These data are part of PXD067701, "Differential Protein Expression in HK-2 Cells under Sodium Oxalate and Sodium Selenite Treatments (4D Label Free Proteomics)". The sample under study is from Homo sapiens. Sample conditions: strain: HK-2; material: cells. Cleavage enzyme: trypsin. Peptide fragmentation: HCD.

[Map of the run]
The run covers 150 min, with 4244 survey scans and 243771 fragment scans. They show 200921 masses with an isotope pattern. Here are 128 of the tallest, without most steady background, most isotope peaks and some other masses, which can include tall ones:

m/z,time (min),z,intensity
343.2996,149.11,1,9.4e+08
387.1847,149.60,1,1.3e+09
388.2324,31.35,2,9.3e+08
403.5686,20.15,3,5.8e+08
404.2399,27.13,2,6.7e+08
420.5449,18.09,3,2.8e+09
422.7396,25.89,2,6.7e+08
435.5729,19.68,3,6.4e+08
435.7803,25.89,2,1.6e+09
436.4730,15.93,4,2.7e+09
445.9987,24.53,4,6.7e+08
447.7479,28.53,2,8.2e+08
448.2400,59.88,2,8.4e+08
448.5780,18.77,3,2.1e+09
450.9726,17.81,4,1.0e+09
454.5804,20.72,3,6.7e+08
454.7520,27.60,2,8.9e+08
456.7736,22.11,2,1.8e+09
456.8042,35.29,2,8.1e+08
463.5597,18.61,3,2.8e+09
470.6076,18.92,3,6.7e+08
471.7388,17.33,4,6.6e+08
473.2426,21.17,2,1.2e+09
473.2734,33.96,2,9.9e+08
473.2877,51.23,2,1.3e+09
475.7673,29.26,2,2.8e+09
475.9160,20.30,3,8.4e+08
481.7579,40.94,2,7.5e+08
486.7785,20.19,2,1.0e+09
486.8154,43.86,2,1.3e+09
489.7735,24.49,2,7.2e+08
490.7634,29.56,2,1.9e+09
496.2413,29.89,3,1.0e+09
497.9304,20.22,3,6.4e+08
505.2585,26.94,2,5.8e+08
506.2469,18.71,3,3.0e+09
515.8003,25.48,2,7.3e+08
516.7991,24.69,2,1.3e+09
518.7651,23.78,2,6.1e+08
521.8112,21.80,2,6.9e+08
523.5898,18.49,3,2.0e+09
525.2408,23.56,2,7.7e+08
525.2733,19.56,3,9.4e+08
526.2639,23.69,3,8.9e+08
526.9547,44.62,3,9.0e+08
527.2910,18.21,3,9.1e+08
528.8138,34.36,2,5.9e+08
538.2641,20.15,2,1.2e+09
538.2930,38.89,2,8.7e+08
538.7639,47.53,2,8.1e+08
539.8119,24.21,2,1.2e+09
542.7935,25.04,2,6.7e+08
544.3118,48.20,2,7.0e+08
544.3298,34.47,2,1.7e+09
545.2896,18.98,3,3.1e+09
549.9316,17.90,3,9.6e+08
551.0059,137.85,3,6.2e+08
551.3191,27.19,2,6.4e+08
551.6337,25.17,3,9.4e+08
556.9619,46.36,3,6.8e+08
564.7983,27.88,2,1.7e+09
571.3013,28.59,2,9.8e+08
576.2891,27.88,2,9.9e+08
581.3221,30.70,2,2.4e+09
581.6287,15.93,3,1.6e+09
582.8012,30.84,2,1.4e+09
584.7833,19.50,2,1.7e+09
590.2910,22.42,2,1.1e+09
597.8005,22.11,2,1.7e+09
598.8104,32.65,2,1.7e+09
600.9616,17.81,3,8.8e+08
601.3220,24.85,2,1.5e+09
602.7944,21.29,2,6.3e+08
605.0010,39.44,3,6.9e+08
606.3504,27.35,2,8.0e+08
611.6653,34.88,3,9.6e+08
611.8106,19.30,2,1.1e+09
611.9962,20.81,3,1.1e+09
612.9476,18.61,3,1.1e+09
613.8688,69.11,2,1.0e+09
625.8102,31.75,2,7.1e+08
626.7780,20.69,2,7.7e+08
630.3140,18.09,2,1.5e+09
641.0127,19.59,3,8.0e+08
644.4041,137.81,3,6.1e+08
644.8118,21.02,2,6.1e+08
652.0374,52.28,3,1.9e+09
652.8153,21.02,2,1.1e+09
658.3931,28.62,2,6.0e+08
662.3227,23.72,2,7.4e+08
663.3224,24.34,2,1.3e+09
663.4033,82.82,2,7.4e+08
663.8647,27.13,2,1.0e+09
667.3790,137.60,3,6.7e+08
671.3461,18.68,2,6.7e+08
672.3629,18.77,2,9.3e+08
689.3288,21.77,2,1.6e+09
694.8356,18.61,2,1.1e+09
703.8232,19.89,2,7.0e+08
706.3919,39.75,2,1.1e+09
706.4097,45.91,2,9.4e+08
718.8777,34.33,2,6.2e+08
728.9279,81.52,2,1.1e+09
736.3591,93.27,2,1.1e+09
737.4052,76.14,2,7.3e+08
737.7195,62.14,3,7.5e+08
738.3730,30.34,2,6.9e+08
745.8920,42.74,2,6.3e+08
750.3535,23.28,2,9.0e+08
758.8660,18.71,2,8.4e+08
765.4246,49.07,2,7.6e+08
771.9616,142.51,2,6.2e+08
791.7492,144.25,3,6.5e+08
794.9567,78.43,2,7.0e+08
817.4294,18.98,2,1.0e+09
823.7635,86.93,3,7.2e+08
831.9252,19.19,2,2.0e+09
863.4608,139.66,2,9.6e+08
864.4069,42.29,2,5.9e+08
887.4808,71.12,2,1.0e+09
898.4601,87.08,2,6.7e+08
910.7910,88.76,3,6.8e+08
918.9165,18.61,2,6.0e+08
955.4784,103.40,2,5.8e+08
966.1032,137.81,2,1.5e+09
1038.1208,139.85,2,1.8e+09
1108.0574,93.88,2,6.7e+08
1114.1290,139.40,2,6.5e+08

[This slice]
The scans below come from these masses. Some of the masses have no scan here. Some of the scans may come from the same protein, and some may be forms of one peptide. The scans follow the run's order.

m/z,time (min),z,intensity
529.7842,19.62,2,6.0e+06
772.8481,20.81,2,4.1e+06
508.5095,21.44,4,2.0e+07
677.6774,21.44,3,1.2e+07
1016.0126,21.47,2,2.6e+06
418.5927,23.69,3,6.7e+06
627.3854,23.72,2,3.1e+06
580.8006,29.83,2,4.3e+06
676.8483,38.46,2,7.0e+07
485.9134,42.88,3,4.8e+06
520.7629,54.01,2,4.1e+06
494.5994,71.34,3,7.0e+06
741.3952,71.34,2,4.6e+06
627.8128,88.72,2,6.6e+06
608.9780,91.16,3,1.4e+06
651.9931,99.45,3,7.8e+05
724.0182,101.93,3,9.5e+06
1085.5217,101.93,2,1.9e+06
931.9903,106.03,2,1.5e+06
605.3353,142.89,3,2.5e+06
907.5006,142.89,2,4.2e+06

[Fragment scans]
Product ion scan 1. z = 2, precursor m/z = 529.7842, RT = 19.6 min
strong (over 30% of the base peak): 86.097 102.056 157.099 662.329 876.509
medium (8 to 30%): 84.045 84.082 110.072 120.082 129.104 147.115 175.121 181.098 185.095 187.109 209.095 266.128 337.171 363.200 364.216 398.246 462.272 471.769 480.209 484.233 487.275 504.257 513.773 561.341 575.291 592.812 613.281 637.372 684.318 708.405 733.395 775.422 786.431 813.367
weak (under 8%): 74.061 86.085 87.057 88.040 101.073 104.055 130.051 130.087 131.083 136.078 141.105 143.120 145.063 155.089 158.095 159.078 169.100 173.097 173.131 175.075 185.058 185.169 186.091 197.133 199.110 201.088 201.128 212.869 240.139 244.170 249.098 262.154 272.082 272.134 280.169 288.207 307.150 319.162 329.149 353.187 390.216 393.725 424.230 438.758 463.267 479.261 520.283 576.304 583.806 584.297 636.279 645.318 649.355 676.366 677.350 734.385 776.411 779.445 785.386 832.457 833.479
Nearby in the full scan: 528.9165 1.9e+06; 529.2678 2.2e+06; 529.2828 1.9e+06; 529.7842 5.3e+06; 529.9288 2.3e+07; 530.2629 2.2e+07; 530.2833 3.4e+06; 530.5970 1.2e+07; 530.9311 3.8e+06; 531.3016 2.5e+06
Identified fragments:
74.061	imm T
84.045	imm E-H2O
88.040	imm D
102.056	a(1)
158.095	y(1)-NH3
175.121	y(1)
199.110	a(2)
209.095	b(2)-H2O
363.200	y(3)
462.272	y(4)
480.209	b(5)-H2O
561.341	y(5)
676.366	y(6)
733.395	y(7)
832.457	y(8)
Rank 1: EPVGDVVSTR - 95%

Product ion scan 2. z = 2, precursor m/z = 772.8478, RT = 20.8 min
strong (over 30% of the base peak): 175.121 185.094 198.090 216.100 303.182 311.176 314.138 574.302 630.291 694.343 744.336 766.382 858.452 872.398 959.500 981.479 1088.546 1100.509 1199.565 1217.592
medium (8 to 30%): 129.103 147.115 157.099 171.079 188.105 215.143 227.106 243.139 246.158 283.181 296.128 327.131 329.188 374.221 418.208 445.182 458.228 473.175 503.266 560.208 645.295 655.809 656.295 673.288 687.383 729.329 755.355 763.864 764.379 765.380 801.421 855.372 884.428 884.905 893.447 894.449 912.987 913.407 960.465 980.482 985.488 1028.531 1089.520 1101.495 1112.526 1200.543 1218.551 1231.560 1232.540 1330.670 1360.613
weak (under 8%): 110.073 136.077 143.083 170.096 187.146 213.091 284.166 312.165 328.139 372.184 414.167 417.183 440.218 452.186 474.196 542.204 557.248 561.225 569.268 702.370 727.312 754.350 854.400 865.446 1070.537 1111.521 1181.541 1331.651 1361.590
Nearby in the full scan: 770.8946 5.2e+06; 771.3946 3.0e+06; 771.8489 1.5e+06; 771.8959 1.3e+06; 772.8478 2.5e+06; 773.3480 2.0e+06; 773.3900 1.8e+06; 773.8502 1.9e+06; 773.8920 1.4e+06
Identified fragments:
157.099	a(2)
175.121	y(1)
185.094	b(2)
246.158	y(2)
296.128	b(3)-H2O
303.182	y(3)
314.138	b(3)
327.131	internal-NPD
417.183	a(4)
418.208	y(4)
445.182	b(4)
473.175	internal-PEMD
542.204	b(5)-H2O
560.208	b(5)
630.291	y(6)
645.295	a(6)
673.288	b(6)
727.312	y(7)-NH3
729.329	y(13)^2
744.336	y(7)
855.372	y(8)-NH3
872.398	y(8)
985.488	y(9)
1100.509	y(10)
1231.560	y(11)
Rank 1: SPEMDIQNPDDGAR - 99%

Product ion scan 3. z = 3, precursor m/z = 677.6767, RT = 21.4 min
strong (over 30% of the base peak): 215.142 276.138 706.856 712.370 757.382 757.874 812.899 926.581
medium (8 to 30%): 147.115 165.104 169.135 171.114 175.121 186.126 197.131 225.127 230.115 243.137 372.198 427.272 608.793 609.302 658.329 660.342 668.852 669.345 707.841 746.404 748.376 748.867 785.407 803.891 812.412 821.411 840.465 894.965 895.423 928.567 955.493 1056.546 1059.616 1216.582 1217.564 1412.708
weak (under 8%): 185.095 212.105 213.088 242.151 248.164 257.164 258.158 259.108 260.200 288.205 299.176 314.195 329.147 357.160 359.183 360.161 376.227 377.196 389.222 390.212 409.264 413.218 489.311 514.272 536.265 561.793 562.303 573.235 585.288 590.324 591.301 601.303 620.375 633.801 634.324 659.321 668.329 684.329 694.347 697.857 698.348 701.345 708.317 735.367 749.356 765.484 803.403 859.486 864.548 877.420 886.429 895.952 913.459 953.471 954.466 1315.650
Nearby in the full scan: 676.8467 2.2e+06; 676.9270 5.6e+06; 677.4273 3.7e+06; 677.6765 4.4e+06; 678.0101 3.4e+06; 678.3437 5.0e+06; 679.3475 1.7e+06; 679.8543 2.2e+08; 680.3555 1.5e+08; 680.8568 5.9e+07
Identified fragments:
147.115	y(1)
169.135	internal-PV-CO
197.131	internal-PV
212.105	internal-QT-H2O
215.142	a(2)
225.127	b(2)-H2O
230.115	internal-QT
243.137	b(2)
276.138	internal-FQ
372.198	b(3)-H2O
389.222	internal-LFQ
390.212	b(3)
413.218	y(3)
514.272	y(4)
601.303	b(5)-H2O
608.793	y(10)^2
658.329	y(11)^2
697.857	y(12)-H2O^2
706.856	y(12)^2
712.370	y(6)
748.376	y(13)-H2O^2
748.867	y(13)-NH3^2
757.382	y(13)^2
812.412	y(14)-H2O^2
812.899	y(14)-NH3^2
821.411	y(14)^2
840.465	y(7)
886.429	y(15)-NH3^2
955.493	y(8)
1056.546	y(9)
1216.582	y(10)
1315.650	y(11)
1412.708	y(12)
Rank 1: ELFQTPVC(cam)TDKPTTHEK - 99%

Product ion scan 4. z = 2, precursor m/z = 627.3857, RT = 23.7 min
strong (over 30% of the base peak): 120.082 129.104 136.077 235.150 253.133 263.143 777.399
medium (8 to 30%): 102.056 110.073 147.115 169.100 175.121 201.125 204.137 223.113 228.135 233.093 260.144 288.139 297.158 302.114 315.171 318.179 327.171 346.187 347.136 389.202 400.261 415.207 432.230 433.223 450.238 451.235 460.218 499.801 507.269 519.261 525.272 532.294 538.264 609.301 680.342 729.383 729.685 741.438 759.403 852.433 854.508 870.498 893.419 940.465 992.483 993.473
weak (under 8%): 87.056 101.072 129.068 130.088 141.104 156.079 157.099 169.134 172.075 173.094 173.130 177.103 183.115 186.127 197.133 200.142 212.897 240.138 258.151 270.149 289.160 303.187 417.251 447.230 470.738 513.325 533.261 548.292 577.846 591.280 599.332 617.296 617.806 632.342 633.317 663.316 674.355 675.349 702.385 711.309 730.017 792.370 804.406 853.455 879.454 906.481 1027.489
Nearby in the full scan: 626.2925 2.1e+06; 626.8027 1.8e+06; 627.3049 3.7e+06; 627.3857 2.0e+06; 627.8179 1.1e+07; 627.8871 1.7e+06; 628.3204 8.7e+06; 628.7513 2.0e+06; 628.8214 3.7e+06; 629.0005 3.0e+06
Identified fragments:
102.056	imm E
129.104	a(2)
130.088	y(1)-NH3
147.115	y(1)
157.099	b(2)
186.127	y(2)-H2O
204.137	y(2)
400.261	y(4)
499.801	y(9)^2
577.846	y(11)^2
741.438	b(7)
854.508	b(8)
870.498	y(8)
Rank 1: VGVKEEVLPVGK - 99%

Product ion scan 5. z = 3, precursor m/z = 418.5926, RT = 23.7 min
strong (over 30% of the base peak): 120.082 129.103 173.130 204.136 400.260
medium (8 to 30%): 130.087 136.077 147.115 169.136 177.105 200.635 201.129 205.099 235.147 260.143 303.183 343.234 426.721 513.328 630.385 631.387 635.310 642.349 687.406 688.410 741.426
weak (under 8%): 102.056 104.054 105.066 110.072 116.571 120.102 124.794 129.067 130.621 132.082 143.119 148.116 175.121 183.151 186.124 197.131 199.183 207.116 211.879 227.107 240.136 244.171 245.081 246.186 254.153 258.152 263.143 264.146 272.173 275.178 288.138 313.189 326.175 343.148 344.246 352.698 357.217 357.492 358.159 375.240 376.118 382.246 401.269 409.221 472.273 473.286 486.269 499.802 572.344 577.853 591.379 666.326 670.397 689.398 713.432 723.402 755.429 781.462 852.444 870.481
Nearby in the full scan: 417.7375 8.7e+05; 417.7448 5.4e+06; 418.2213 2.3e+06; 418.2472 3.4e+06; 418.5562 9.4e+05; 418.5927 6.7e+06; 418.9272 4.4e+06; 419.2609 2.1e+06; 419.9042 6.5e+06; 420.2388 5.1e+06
Same neutral mass as scan 4, in a different charge state and at about the same time. Recurring here: that scan's b(7), y(1), y(2), y(4), y(8), y(9)^2 and y(11)^2.
Identified fragments:
102.056	imm E
129.103	a(2)
130.087	y(1)-NH3
147.115	y(1)
186.124	y(2)-H2O
200.635	y(4)^2
204.136	y(2)
254.153	internal-PVG
357.217	internal-VKE
400.260	y(4)
499.802	y(9)^2
577.853	y(11)^2
642.349	b(6)
713.432	a(7)
723.402	b(7)-H2O
741.426	b(7)
870.481	y(8)
Rank 1: VGVKEEVLPVGK - 99%

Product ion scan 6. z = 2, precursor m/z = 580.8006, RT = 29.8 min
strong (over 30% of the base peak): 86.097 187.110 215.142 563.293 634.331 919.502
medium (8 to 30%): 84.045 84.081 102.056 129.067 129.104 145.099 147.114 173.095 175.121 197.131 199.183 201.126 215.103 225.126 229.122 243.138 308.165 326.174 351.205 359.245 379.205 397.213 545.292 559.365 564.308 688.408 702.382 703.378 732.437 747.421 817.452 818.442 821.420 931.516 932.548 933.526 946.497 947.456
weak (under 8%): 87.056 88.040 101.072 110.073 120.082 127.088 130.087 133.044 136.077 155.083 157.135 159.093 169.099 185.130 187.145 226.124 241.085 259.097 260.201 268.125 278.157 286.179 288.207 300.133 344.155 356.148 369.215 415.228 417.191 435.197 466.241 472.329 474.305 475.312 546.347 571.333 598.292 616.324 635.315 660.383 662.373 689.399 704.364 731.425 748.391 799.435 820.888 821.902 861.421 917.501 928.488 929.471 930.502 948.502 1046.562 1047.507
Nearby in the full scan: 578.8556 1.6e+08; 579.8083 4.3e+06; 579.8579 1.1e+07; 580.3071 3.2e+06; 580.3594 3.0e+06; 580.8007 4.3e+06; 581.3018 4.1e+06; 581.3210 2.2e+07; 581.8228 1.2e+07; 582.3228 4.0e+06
Identified fragments:
84.045	imm E-H2O
86.097	imm L/I
88.040	a(1)
102.056	imm E
175.121	y(1)
187.110	a(2)
215.103	b(2)
288.207	y(2)
359.245	y(3)
472.329	y(4)
559.365	y(5)
688.408	y(6)
799.435	y(7)-H2O
817.452	y(7)
928.488	y(8)-H2O
929.471	y(8)-NH3
946.497	y(8)
Rank 1: DVEEESLALR - 99%

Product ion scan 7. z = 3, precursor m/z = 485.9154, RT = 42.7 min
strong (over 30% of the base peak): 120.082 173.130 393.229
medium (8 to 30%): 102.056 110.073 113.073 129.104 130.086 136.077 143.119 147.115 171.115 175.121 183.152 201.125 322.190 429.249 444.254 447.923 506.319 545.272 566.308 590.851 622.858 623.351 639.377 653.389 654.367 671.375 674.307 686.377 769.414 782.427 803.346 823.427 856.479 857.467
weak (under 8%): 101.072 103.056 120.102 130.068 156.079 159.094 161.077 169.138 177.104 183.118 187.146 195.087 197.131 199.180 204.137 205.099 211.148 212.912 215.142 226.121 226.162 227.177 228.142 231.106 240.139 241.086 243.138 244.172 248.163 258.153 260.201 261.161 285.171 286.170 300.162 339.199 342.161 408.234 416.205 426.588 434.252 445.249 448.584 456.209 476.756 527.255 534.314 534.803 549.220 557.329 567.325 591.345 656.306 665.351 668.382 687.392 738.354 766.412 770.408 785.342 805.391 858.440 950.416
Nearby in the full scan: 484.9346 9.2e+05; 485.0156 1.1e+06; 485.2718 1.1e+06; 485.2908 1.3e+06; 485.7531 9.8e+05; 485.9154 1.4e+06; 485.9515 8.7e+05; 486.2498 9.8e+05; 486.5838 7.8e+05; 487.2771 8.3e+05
Identified fragments:
102.056	imm E
120.082	imm F
175.121	y(1)
183.118	b(2)-NH3
322.190	y(2)
393.229	y(3)
506.319	y(4)
527.255	b(5)-H2O
545.272	b(5)
653.389	y(5)
656.306	b(6)-H2O
674.307	b(6)
782.427	y(6)
785.342	b(7)-H2O
803.346	b(7)
950.416	b(8)
Rank 1: KADTEEEFLAFR - 99%

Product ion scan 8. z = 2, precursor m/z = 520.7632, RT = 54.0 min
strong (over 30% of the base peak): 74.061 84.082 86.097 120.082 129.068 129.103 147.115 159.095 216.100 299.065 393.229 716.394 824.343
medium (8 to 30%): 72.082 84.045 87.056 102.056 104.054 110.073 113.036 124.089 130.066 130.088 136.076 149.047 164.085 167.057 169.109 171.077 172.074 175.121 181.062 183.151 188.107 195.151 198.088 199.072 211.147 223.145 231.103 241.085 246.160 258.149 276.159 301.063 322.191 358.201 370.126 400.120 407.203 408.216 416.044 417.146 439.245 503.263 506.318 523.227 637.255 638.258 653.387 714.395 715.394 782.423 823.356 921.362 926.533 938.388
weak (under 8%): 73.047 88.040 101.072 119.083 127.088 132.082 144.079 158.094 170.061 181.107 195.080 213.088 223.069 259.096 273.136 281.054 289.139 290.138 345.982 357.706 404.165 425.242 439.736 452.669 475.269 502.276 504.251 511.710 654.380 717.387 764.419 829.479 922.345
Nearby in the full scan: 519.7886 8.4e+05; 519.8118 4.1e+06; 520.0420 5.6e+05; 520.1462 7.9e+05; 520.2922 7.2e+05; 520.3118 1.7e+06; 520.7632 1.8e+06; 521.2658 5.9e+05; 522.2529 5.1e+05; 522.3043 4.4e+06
Against scan 7, this peptide measures about 415.21 Da lighter. Shared peaks include that scan's y(1), y(2), y(3), y(4), y(5) and y(6). Moved by the same mass: that scan's b(6) to 259.096 (b(2) here).
Identified fragments:
84.045	imm E-H2O
86.097	imm L/I
102.056	a(1)
120.082	imm F
158.094	y(1)-NH3
175.121	y(1)
231.103	a(2)
241.085	b(2)-H2O
259.096	b(2)
322.191	y(2)
370.126	b(3)-H2O
393.229	y(3)
506.318	y(4)
653.387	y(5)
764.419	y(6)-H2O
782.423	y(6)
Rank 1: EEEFLAFR - 95%

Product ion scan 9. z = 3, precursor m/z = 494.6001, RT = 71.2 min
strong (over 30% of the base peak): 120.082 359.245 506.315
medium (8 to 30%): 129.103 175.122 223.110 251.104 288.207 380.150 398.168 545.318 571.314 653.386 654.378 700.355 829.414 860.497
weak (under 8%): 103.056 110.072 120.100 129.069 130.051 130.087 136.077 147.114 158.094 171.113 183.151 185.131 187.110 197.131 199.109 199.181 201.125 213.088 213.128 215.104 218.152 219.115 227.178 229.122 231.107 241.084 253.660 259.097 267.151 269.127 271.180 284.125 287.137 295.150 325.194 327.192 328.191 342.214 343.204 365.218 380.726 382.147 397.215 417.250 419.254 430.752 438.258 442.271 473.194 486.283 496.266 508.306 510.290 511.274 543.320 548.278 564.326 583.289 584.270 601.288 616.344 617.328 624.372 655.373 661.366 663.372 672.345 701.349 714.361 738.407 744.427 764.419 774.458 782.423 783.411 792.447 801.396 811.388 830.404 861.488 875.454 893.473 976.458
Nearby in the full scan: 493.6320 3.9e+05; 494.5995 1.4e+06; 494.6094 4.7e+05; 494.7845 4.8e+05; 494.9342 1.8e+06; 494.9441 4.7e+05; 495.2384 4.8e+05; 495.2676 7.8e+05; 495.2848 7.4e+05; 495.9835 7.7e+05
Identified fragments:
120.082	imm F
158.094	y(1)-NH3
175.122	y(1)
185.131	internal-AL
187.110	internal-VD-CO
201.125	internal-VE-CO
213.128	b(4)-NH3^2
215.104	internal-VD
219.115	internal-FA
229.122	internal-VE
241.084	internal-EE-H2O
253.660	y(4)^2
259.097	internal-EE
267.151	internal-FF-CO
271.180	y(2)-NH3
288.207	y(2)
295.150	internal-FF
325.194	b(3)-H2O
327.192	y(5)^2
342.214	y(3)-NH3
343.204	b(3)
359.245	y(3)
442.271	b(4)
473.194	internal-DVEE
506.315	y(4)
543.320	a(5)
571.314	b(5)
653.386	y(5)
700.355	b(6)
764.419	y(6)-H2O
782.423	y(6)
811.388	b(7)-H2O
829.414	b(7)
893.473	y(7)-H2O
976.458	b(8)
Rank 1: KVDVEEEFFALR - 99%

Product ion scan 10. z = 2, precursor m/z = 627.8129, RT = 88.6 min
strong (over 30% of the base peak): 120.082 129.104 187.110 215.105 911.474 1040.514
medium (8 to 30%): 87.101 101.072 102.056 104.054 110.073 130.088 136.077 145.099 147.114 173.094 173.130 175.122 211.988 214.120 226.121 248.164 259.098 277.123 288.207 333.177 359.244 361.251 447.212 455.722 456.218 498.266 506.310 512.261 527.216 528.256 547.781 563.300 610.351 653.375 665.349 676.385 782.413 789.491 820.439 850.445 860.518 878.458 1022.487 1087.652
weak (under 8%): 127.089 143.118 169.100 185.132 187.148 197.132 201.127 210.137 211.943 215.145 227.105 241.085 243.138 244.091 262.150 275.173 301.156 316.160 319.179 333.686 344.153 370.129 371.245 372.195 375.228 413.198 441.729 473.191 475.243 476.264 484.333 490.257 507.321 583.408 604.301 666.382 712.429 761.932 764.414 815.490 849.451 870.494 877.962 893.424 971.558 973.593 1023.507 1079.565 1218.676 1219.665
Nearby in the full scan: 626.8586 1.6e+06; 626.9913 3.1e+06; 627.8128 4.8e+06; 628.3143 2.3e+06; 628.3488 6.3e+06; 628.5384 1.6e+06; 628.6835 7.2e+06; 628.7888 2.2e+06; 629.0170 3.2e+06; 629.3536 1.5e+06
Against scan 9, the neutral mass is about 227.17 Da lighter. The peaks in common include scan 9's y(1), y(2), y(3), y(4), y(5) and y(6). Moved by the same mass: that scan's b(4) to 215.105 (b(2) here), b(5) to 344.153 (b(3) here), b(6) to 473.191 (b(4) here).
Identified fragments:
102.056	imm E
120.082	imm F
175.122	y(1)
187.110	a(2)
215.105	b(2)
288.207	y(2)
344.153	b(3)
359.244	y(3)
473.191	b(4)
506.310	y(4)
653.375	y(5)
764.414	y(6)-H2O
782.413	y(6)
911.474	y(7)
1022.487	y(8)-H2O
1023.507	y(8)-NH3
1040.514	y(8)
Rank 1: DVEEEFFALR - 99%

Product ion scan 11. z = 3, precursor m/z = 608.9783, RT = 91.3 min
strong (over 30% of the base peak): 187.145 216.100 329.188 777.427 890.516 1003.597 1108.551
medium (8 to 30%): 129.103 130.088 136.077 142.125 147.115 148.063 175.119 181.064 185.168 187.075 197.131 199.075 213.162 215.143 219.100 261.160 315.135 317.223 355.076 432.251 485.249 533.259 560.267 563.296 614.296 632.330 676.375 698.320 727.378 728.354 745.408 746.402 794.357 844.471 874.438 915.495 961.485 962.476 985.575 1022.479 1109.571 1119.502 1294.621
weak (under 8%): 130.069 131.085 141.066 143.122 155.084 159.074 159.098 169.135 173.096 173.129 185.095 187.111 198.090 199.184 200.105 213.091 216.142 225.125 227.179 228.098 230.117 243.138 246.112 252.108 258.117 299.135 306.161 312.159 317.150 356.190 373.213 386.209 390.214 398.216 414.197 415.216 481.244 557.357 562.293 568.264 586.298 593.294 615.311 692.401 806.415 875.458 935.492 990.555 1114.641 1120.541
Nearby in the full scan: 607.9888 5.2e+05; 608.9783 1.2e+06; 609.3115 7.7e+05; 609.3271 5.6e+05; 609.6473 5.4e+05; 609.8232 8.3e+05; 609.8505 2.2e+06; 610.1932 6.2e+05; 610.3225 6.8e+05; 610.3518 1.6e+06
Identified fragments:
129.103	y(1)-H2O
130.088	y(1)-NH3
131.085	y(2)^2
147.115	y(1)
187.145	a(2)
197.131	b(2)-H2O
198.090	internal-GSA-H2O
215.143	b(2)
216.100	internal-GSA
228.098	internal-TGS-H2O
246.112	internal-TGS
261.160	y(2)
299.135	y(5)-NH3^2
317.150	internal-TGSA
373.213	b(4)
398.216	y(3)
481.244	y(8)^2
485.249	y(4)
568.264	internal-WFSF
614.296	y(5)
727.378	y(6)
874.438	y(7)
961.485	y(8)
1108.551	y(9)
1294.621	y(10)
Rank 1: ITTGSAWFSFLESHNK - 99%

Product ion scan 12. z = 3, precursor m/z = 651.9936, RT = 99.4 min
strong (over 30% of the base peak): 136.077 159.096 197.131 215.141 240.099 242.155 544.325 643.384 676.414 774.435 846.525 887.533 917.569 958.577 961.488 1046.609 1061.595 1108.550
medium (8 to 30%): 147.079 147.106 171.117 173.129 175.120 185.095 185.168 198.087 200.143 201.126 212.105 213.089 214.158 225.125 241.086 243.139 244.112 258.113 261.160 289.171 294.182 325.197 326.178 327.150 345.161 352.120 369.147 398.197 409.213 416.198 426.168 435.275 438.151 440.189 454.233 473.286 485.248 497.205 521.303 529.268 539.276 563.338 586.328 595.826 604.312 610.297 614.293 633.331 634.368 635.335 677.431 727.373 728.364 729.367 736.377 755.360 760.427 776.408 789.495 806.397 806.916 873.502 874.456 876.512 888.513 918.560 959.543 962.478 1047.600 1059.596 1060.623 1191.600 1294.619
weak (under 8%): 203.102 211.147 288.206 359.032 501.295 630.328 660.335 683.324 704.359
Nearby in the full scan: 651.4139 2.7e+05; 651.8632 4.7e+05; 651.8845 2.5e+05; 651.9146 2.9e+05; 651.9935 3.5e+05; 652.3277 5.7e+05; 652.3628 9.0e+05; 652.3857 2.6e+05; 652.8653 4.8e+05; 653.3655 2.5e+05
Against scan 11, the neutral mass is about 129.05 Da heavier. Recurring here: that scan's y(2), y(4), y(5), y(6), y(7), y(8), y(9) and y(10).
Identified fragments:
215.141	a(2)
225.125	b(2)-H2O
243.139	b(2)
261.160	y(2)
326.178	b(3)-H2O
485.248	y(4)
614.293	y(5)
660.335	b(7)
683.324	y(11)^2
727.373	y(6)
755.360	y(13)^2
874.456	y(7)
961.488	y(8)
1108.550	y(9)
1294.619	y(10)
Rank 1: EITTGSAWFSFLESHNK - 99%

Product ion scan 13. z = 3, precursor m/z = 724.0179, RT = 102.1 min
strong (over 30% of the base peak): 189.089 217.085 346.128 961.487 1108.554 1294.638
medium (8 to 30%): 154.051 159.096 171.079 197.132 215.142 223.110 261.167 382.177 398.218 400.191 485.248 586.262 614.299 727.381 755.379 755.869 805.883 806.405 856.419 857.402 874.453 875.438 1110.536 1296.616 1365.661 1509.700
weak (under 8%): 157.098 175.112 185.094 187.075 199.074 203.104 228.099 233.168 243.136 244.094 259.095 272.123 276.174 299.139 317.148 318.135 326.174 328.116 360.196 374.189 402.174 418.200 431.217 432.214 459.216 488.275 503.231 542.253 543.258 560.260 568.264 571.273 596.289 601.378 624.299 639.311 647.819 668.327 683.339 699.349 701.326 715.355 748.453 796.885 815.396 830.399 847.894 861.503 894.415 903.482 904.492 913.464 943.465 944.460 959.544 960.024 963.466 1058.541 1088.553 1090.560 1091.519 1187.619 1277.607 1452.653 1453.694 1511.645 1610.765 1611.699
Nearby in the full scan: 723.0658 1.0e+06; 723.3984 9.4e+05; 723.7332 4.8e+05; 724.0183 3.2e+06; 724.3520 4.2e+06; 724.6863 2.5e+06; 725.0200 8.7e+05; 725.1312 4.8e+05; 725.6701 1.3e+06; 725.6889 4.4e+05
Compared with scan 12, the neutral mass is about 216.07 Da heavier. The peaks in common include scan 12's y(4), y(5), y(6), y(7), y(8), y(9), y(10) and y(11)^2. Moved by the same mass: that scan's b(2) to 459.216 (b(4) here).
Identified fragments:
159.096	imm W
185.094	internal-TT-H2O
189.089	a(2)
197.132	internal-IT-H2O
199.074	b(2)-H2O
203.104	internal-TT
215.142	internal-IT
217.085	b(2)
243.136	internal-EI
259.095	internal-EE
299.139	y(5)-NH3^2
317.148	internal-TGSA
318.135	a(3)
328.116	b(3)-H2O
346.128	b(3)
398.218	y(3)
431.217	a(4)
459.216	b(4)
485.248	y(4)
542.253	b(5)-H2O
560.260	b(5)
568.264	internal-WFSF
596.289	y(5)-H2O
614.299	y(5)
639.311	y(10)-NH3^2
647.819	y(10)^2
683.339	y(11)^2
727.381	y(6)
755.379	y(13)^2
796.885	y(14)-H2O^2
805.883	y(14)^2
847.894	y(15)-NH3^2
856.419	y(15)^2
874.453	y(7)
943.465	y(8)-H2O
944.460	y(8)-NH3
961.487	y(8)
1090.560	y(9)-H2O
1091.519	y(9)-NH3
1108.554	y(9)
1277.607	y(10)-NH3
1294.638	y(10)
1365.661	y(11)
1509.700	y(13)
1610.765	y(14)
Rank 1: SEEITTGSAWFSFLESHNK - 99%

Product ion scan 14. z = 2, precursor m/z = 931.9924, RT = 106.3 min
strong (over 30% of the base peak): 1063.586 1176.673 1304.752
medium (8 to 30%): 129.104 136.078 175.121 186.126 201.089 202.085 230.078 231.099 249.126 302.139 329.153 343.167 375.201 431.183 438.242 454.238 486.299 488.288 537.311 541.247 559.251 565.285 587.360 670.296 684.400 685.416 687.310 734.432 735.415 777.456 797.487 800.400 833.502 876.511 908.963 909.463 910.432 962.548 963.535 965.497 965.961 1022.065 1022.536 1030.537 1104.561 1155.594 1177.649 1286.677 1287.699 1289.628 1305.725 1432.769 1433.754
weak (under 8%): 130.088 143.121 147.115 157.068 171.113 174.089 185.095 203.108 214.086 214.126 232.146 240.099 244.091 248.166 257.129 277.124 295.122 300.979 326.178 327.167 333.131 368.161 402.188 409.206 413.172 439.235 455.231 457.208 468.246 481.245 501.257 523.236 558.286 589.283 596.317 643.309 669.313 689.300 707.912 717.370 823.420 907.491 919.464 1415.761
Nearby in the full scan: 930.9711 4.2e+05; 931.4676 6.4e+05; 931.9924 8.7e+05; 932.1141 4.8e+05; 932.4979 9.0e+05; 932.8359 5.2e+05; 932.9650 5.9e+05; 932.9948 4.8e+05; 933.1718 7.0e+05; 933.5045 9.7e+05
Identified fragments:
175.121	y(1)
203.108	a(2)
231.099	b(2)
302.139	b(3)
375.201	y(3)
413.172	b(4)-H2O
431.183	b(4)
457.208	internal-AEQQ
488.288	y(4)
559.251	b(5)
587.360	y(5)
687.310	b(6)
734.432	y(6)
800.400	b(7)
833.502	y(7)
962.548	y(8)
1063.586	y(9)
1176.673	y(10)
1287.699	y(11)-NH3
1304.752	y(11)
1415.761	y(12)-NH3
1432.769	y(12)
Rank 1: TEAEQQITEVFVLAER - 99%

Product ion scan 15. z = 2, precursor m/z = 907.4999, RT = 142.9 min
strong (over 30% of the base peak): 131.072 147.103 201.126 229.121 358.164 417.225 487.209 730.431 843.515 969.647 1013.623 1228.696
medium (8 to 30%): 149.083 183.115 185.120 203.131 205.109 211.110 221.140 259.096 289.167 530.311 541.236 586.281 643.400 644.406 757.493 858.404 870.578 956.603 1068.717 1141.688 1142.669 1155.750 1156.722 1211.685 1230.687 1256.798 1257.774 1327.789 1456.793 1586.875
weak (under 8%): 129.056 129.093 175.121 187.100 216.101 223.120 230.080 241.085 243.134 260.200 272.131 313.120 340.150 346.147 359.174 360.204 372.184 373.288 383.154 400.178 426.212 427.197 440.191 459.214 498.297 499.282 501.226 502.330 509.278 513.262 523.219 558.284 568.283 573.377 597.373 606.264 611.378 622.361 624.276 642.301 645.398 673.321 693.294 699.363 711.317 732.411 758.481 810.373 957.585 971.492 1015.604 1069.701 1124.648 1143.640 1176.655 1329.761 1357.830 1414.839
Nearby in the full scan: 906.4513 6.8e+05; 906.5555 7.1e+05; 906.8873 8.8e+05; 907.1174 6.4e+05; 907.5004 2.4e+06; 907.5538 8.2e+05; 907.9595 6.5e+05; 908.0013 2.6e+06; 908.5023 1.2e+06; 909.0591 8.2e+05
Identified fragments:
175.121	y(1)
201.126	a(2)
211.110	b(2)-H2O
216.101	internal-SQ
229.121	b(2)
241.085	internal-EE-H2O
259.096	internal-EE
289.167	y(2)
340.150	b(3)-H2O
358.164	b(3)
360.204	y(3)
372.184	internal-IEE
417.225	y(4)
459.214	a(4)
487.209	b(4)
530.311	y(5)
558.284	a(5)
586.281	b(5)
643.400	y(6)
673.321	b(6)
730.431	y(7)
843.515	y(8)
858.404	b(8)
956.603	y(9)
971.492	b(9)
1013.623	y(10)
1124.648	y(11)-NH3
1141.688	y(11)
1211.685	y(12)-NH3
1327.789	y(13)
Rank 1: DIEEVSQGLLSLLGANR - 99%

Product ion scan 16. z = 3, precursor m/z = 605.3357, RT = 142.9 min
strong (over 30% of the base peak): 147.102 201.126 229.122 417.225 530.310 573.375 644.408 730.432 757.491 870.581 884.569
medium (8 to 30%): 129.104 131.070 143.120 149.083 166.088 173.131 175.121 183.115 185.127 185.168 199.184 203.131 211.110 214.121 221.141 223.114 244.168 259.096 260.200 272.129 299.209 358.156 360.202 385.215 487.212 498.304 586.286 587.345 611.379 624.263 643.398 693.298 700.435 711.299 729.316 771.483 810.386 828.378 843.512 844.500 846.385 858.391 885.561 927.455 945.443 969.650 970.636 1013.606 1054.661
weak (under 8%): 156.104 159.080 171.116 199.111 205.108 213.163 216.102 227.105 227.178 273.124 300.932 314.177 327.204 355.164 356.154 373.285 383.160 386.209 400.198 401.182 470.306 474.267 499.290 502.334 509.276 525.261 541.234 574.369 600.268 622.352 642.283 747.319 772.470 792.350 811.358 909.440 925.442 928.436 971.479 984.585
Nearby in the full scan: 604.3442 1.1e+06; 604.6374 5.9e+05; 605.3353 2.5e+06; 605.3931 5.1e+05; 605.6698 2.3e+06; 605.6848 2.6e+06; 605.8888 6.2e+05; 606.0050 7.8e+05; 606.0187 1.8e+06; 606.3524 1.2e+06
The same neutral mass as scan 15, at another charge and at about the same time. Shared peaks include scan 15's b(9), y(1), y(3), y(4), y(5), y(6), y(7) and y(8).
Identified fragments:
175.121	y(1)
201.126	a(2)
211.110	b(2)-H2O
229.122	b(2)
273.124	internal-SQG
360.202	y(3)
386.209	internal-SQGL
400.198	y(4)-NH3
417.225	y(4)
487.212	b(4)
498.304	y(10)-H2O^2
530.310	y(5)
643.398	y(6)
730.432	y(7)
843.512	y(8)
858.391	b(8)
971.479	b(9)
Rank 1: DIEEVSQGLLSLLGANR - 99%

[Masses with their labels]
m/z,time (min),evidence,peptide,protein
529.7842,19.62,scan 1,EPVGDVVSTR,MKI67
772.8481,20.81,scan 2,SPEMDIQNPDDGAR,MKI67
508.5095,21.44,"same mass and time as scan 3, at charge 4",ELFQTPVC(cam)TDKPTTHEK,MKI67
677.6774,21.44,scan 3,ELFQTPVC(cam)TDKPTTHEK,MKI67
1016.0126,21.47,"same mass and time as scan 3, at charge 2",ELFQTPVC(cam)TDKPTTHEK,MKI67
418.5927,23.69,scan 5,VGVKEEVLPVGK,MKI67
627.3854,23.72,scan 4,VGVKEEVLPVGK,MKI67
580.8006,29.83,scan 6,DVEEESLALR,MKI67
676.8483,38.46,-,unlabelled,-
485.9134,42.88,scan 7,KADTEEEFLAFR,MKI67
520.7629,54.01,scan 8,EEEFLAFR,MKI67
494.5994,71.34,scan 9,KVDVEEEFFALR,MKI67
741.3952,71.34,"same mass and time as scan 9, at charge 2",KVDVEEEFFALR,MKI67
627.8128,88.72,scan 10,DVEEEFFALR,MKI67
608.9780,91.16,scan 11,ITTGSAWFSFLESHNK,PEA15
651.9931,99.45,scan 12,EITTGSAWFSFLESHNK,PEA15
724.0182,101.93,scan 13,SEEITTGSAWFSFLESHNK,PEA15
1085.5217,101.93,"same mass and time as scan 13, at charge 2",SEEITTGSAWFSFLESHNK,PEA15
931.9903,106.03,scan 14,TEAEQQITEVFVLAER,MKI67
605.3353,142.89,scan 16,DIEEVSQGLLSLLGANR,SPC24
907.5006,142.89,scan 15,DIEEVSQGLLSLLGANR,SPC24

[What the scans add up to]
- Scans 1, 2, 3, 4, 5, 6, 7, 8, 9, 10 and 14: 10 peptides of Proliferation marker protein Ki-67 (MKI67, P46013). These scans cover residues 1472-1488, 1517-1528, 1761-1772, 2006-2017, 2247-2256, 2969-2978, 3099-3114 and 3128-3141 of its 3256 residues.
- Scans 11, 12 and 13: 3 peptides of Astrocytic phosphoprotein PEA-15 (PEA15, Q15121). These scans cover residues 36-54 of its 130 residues.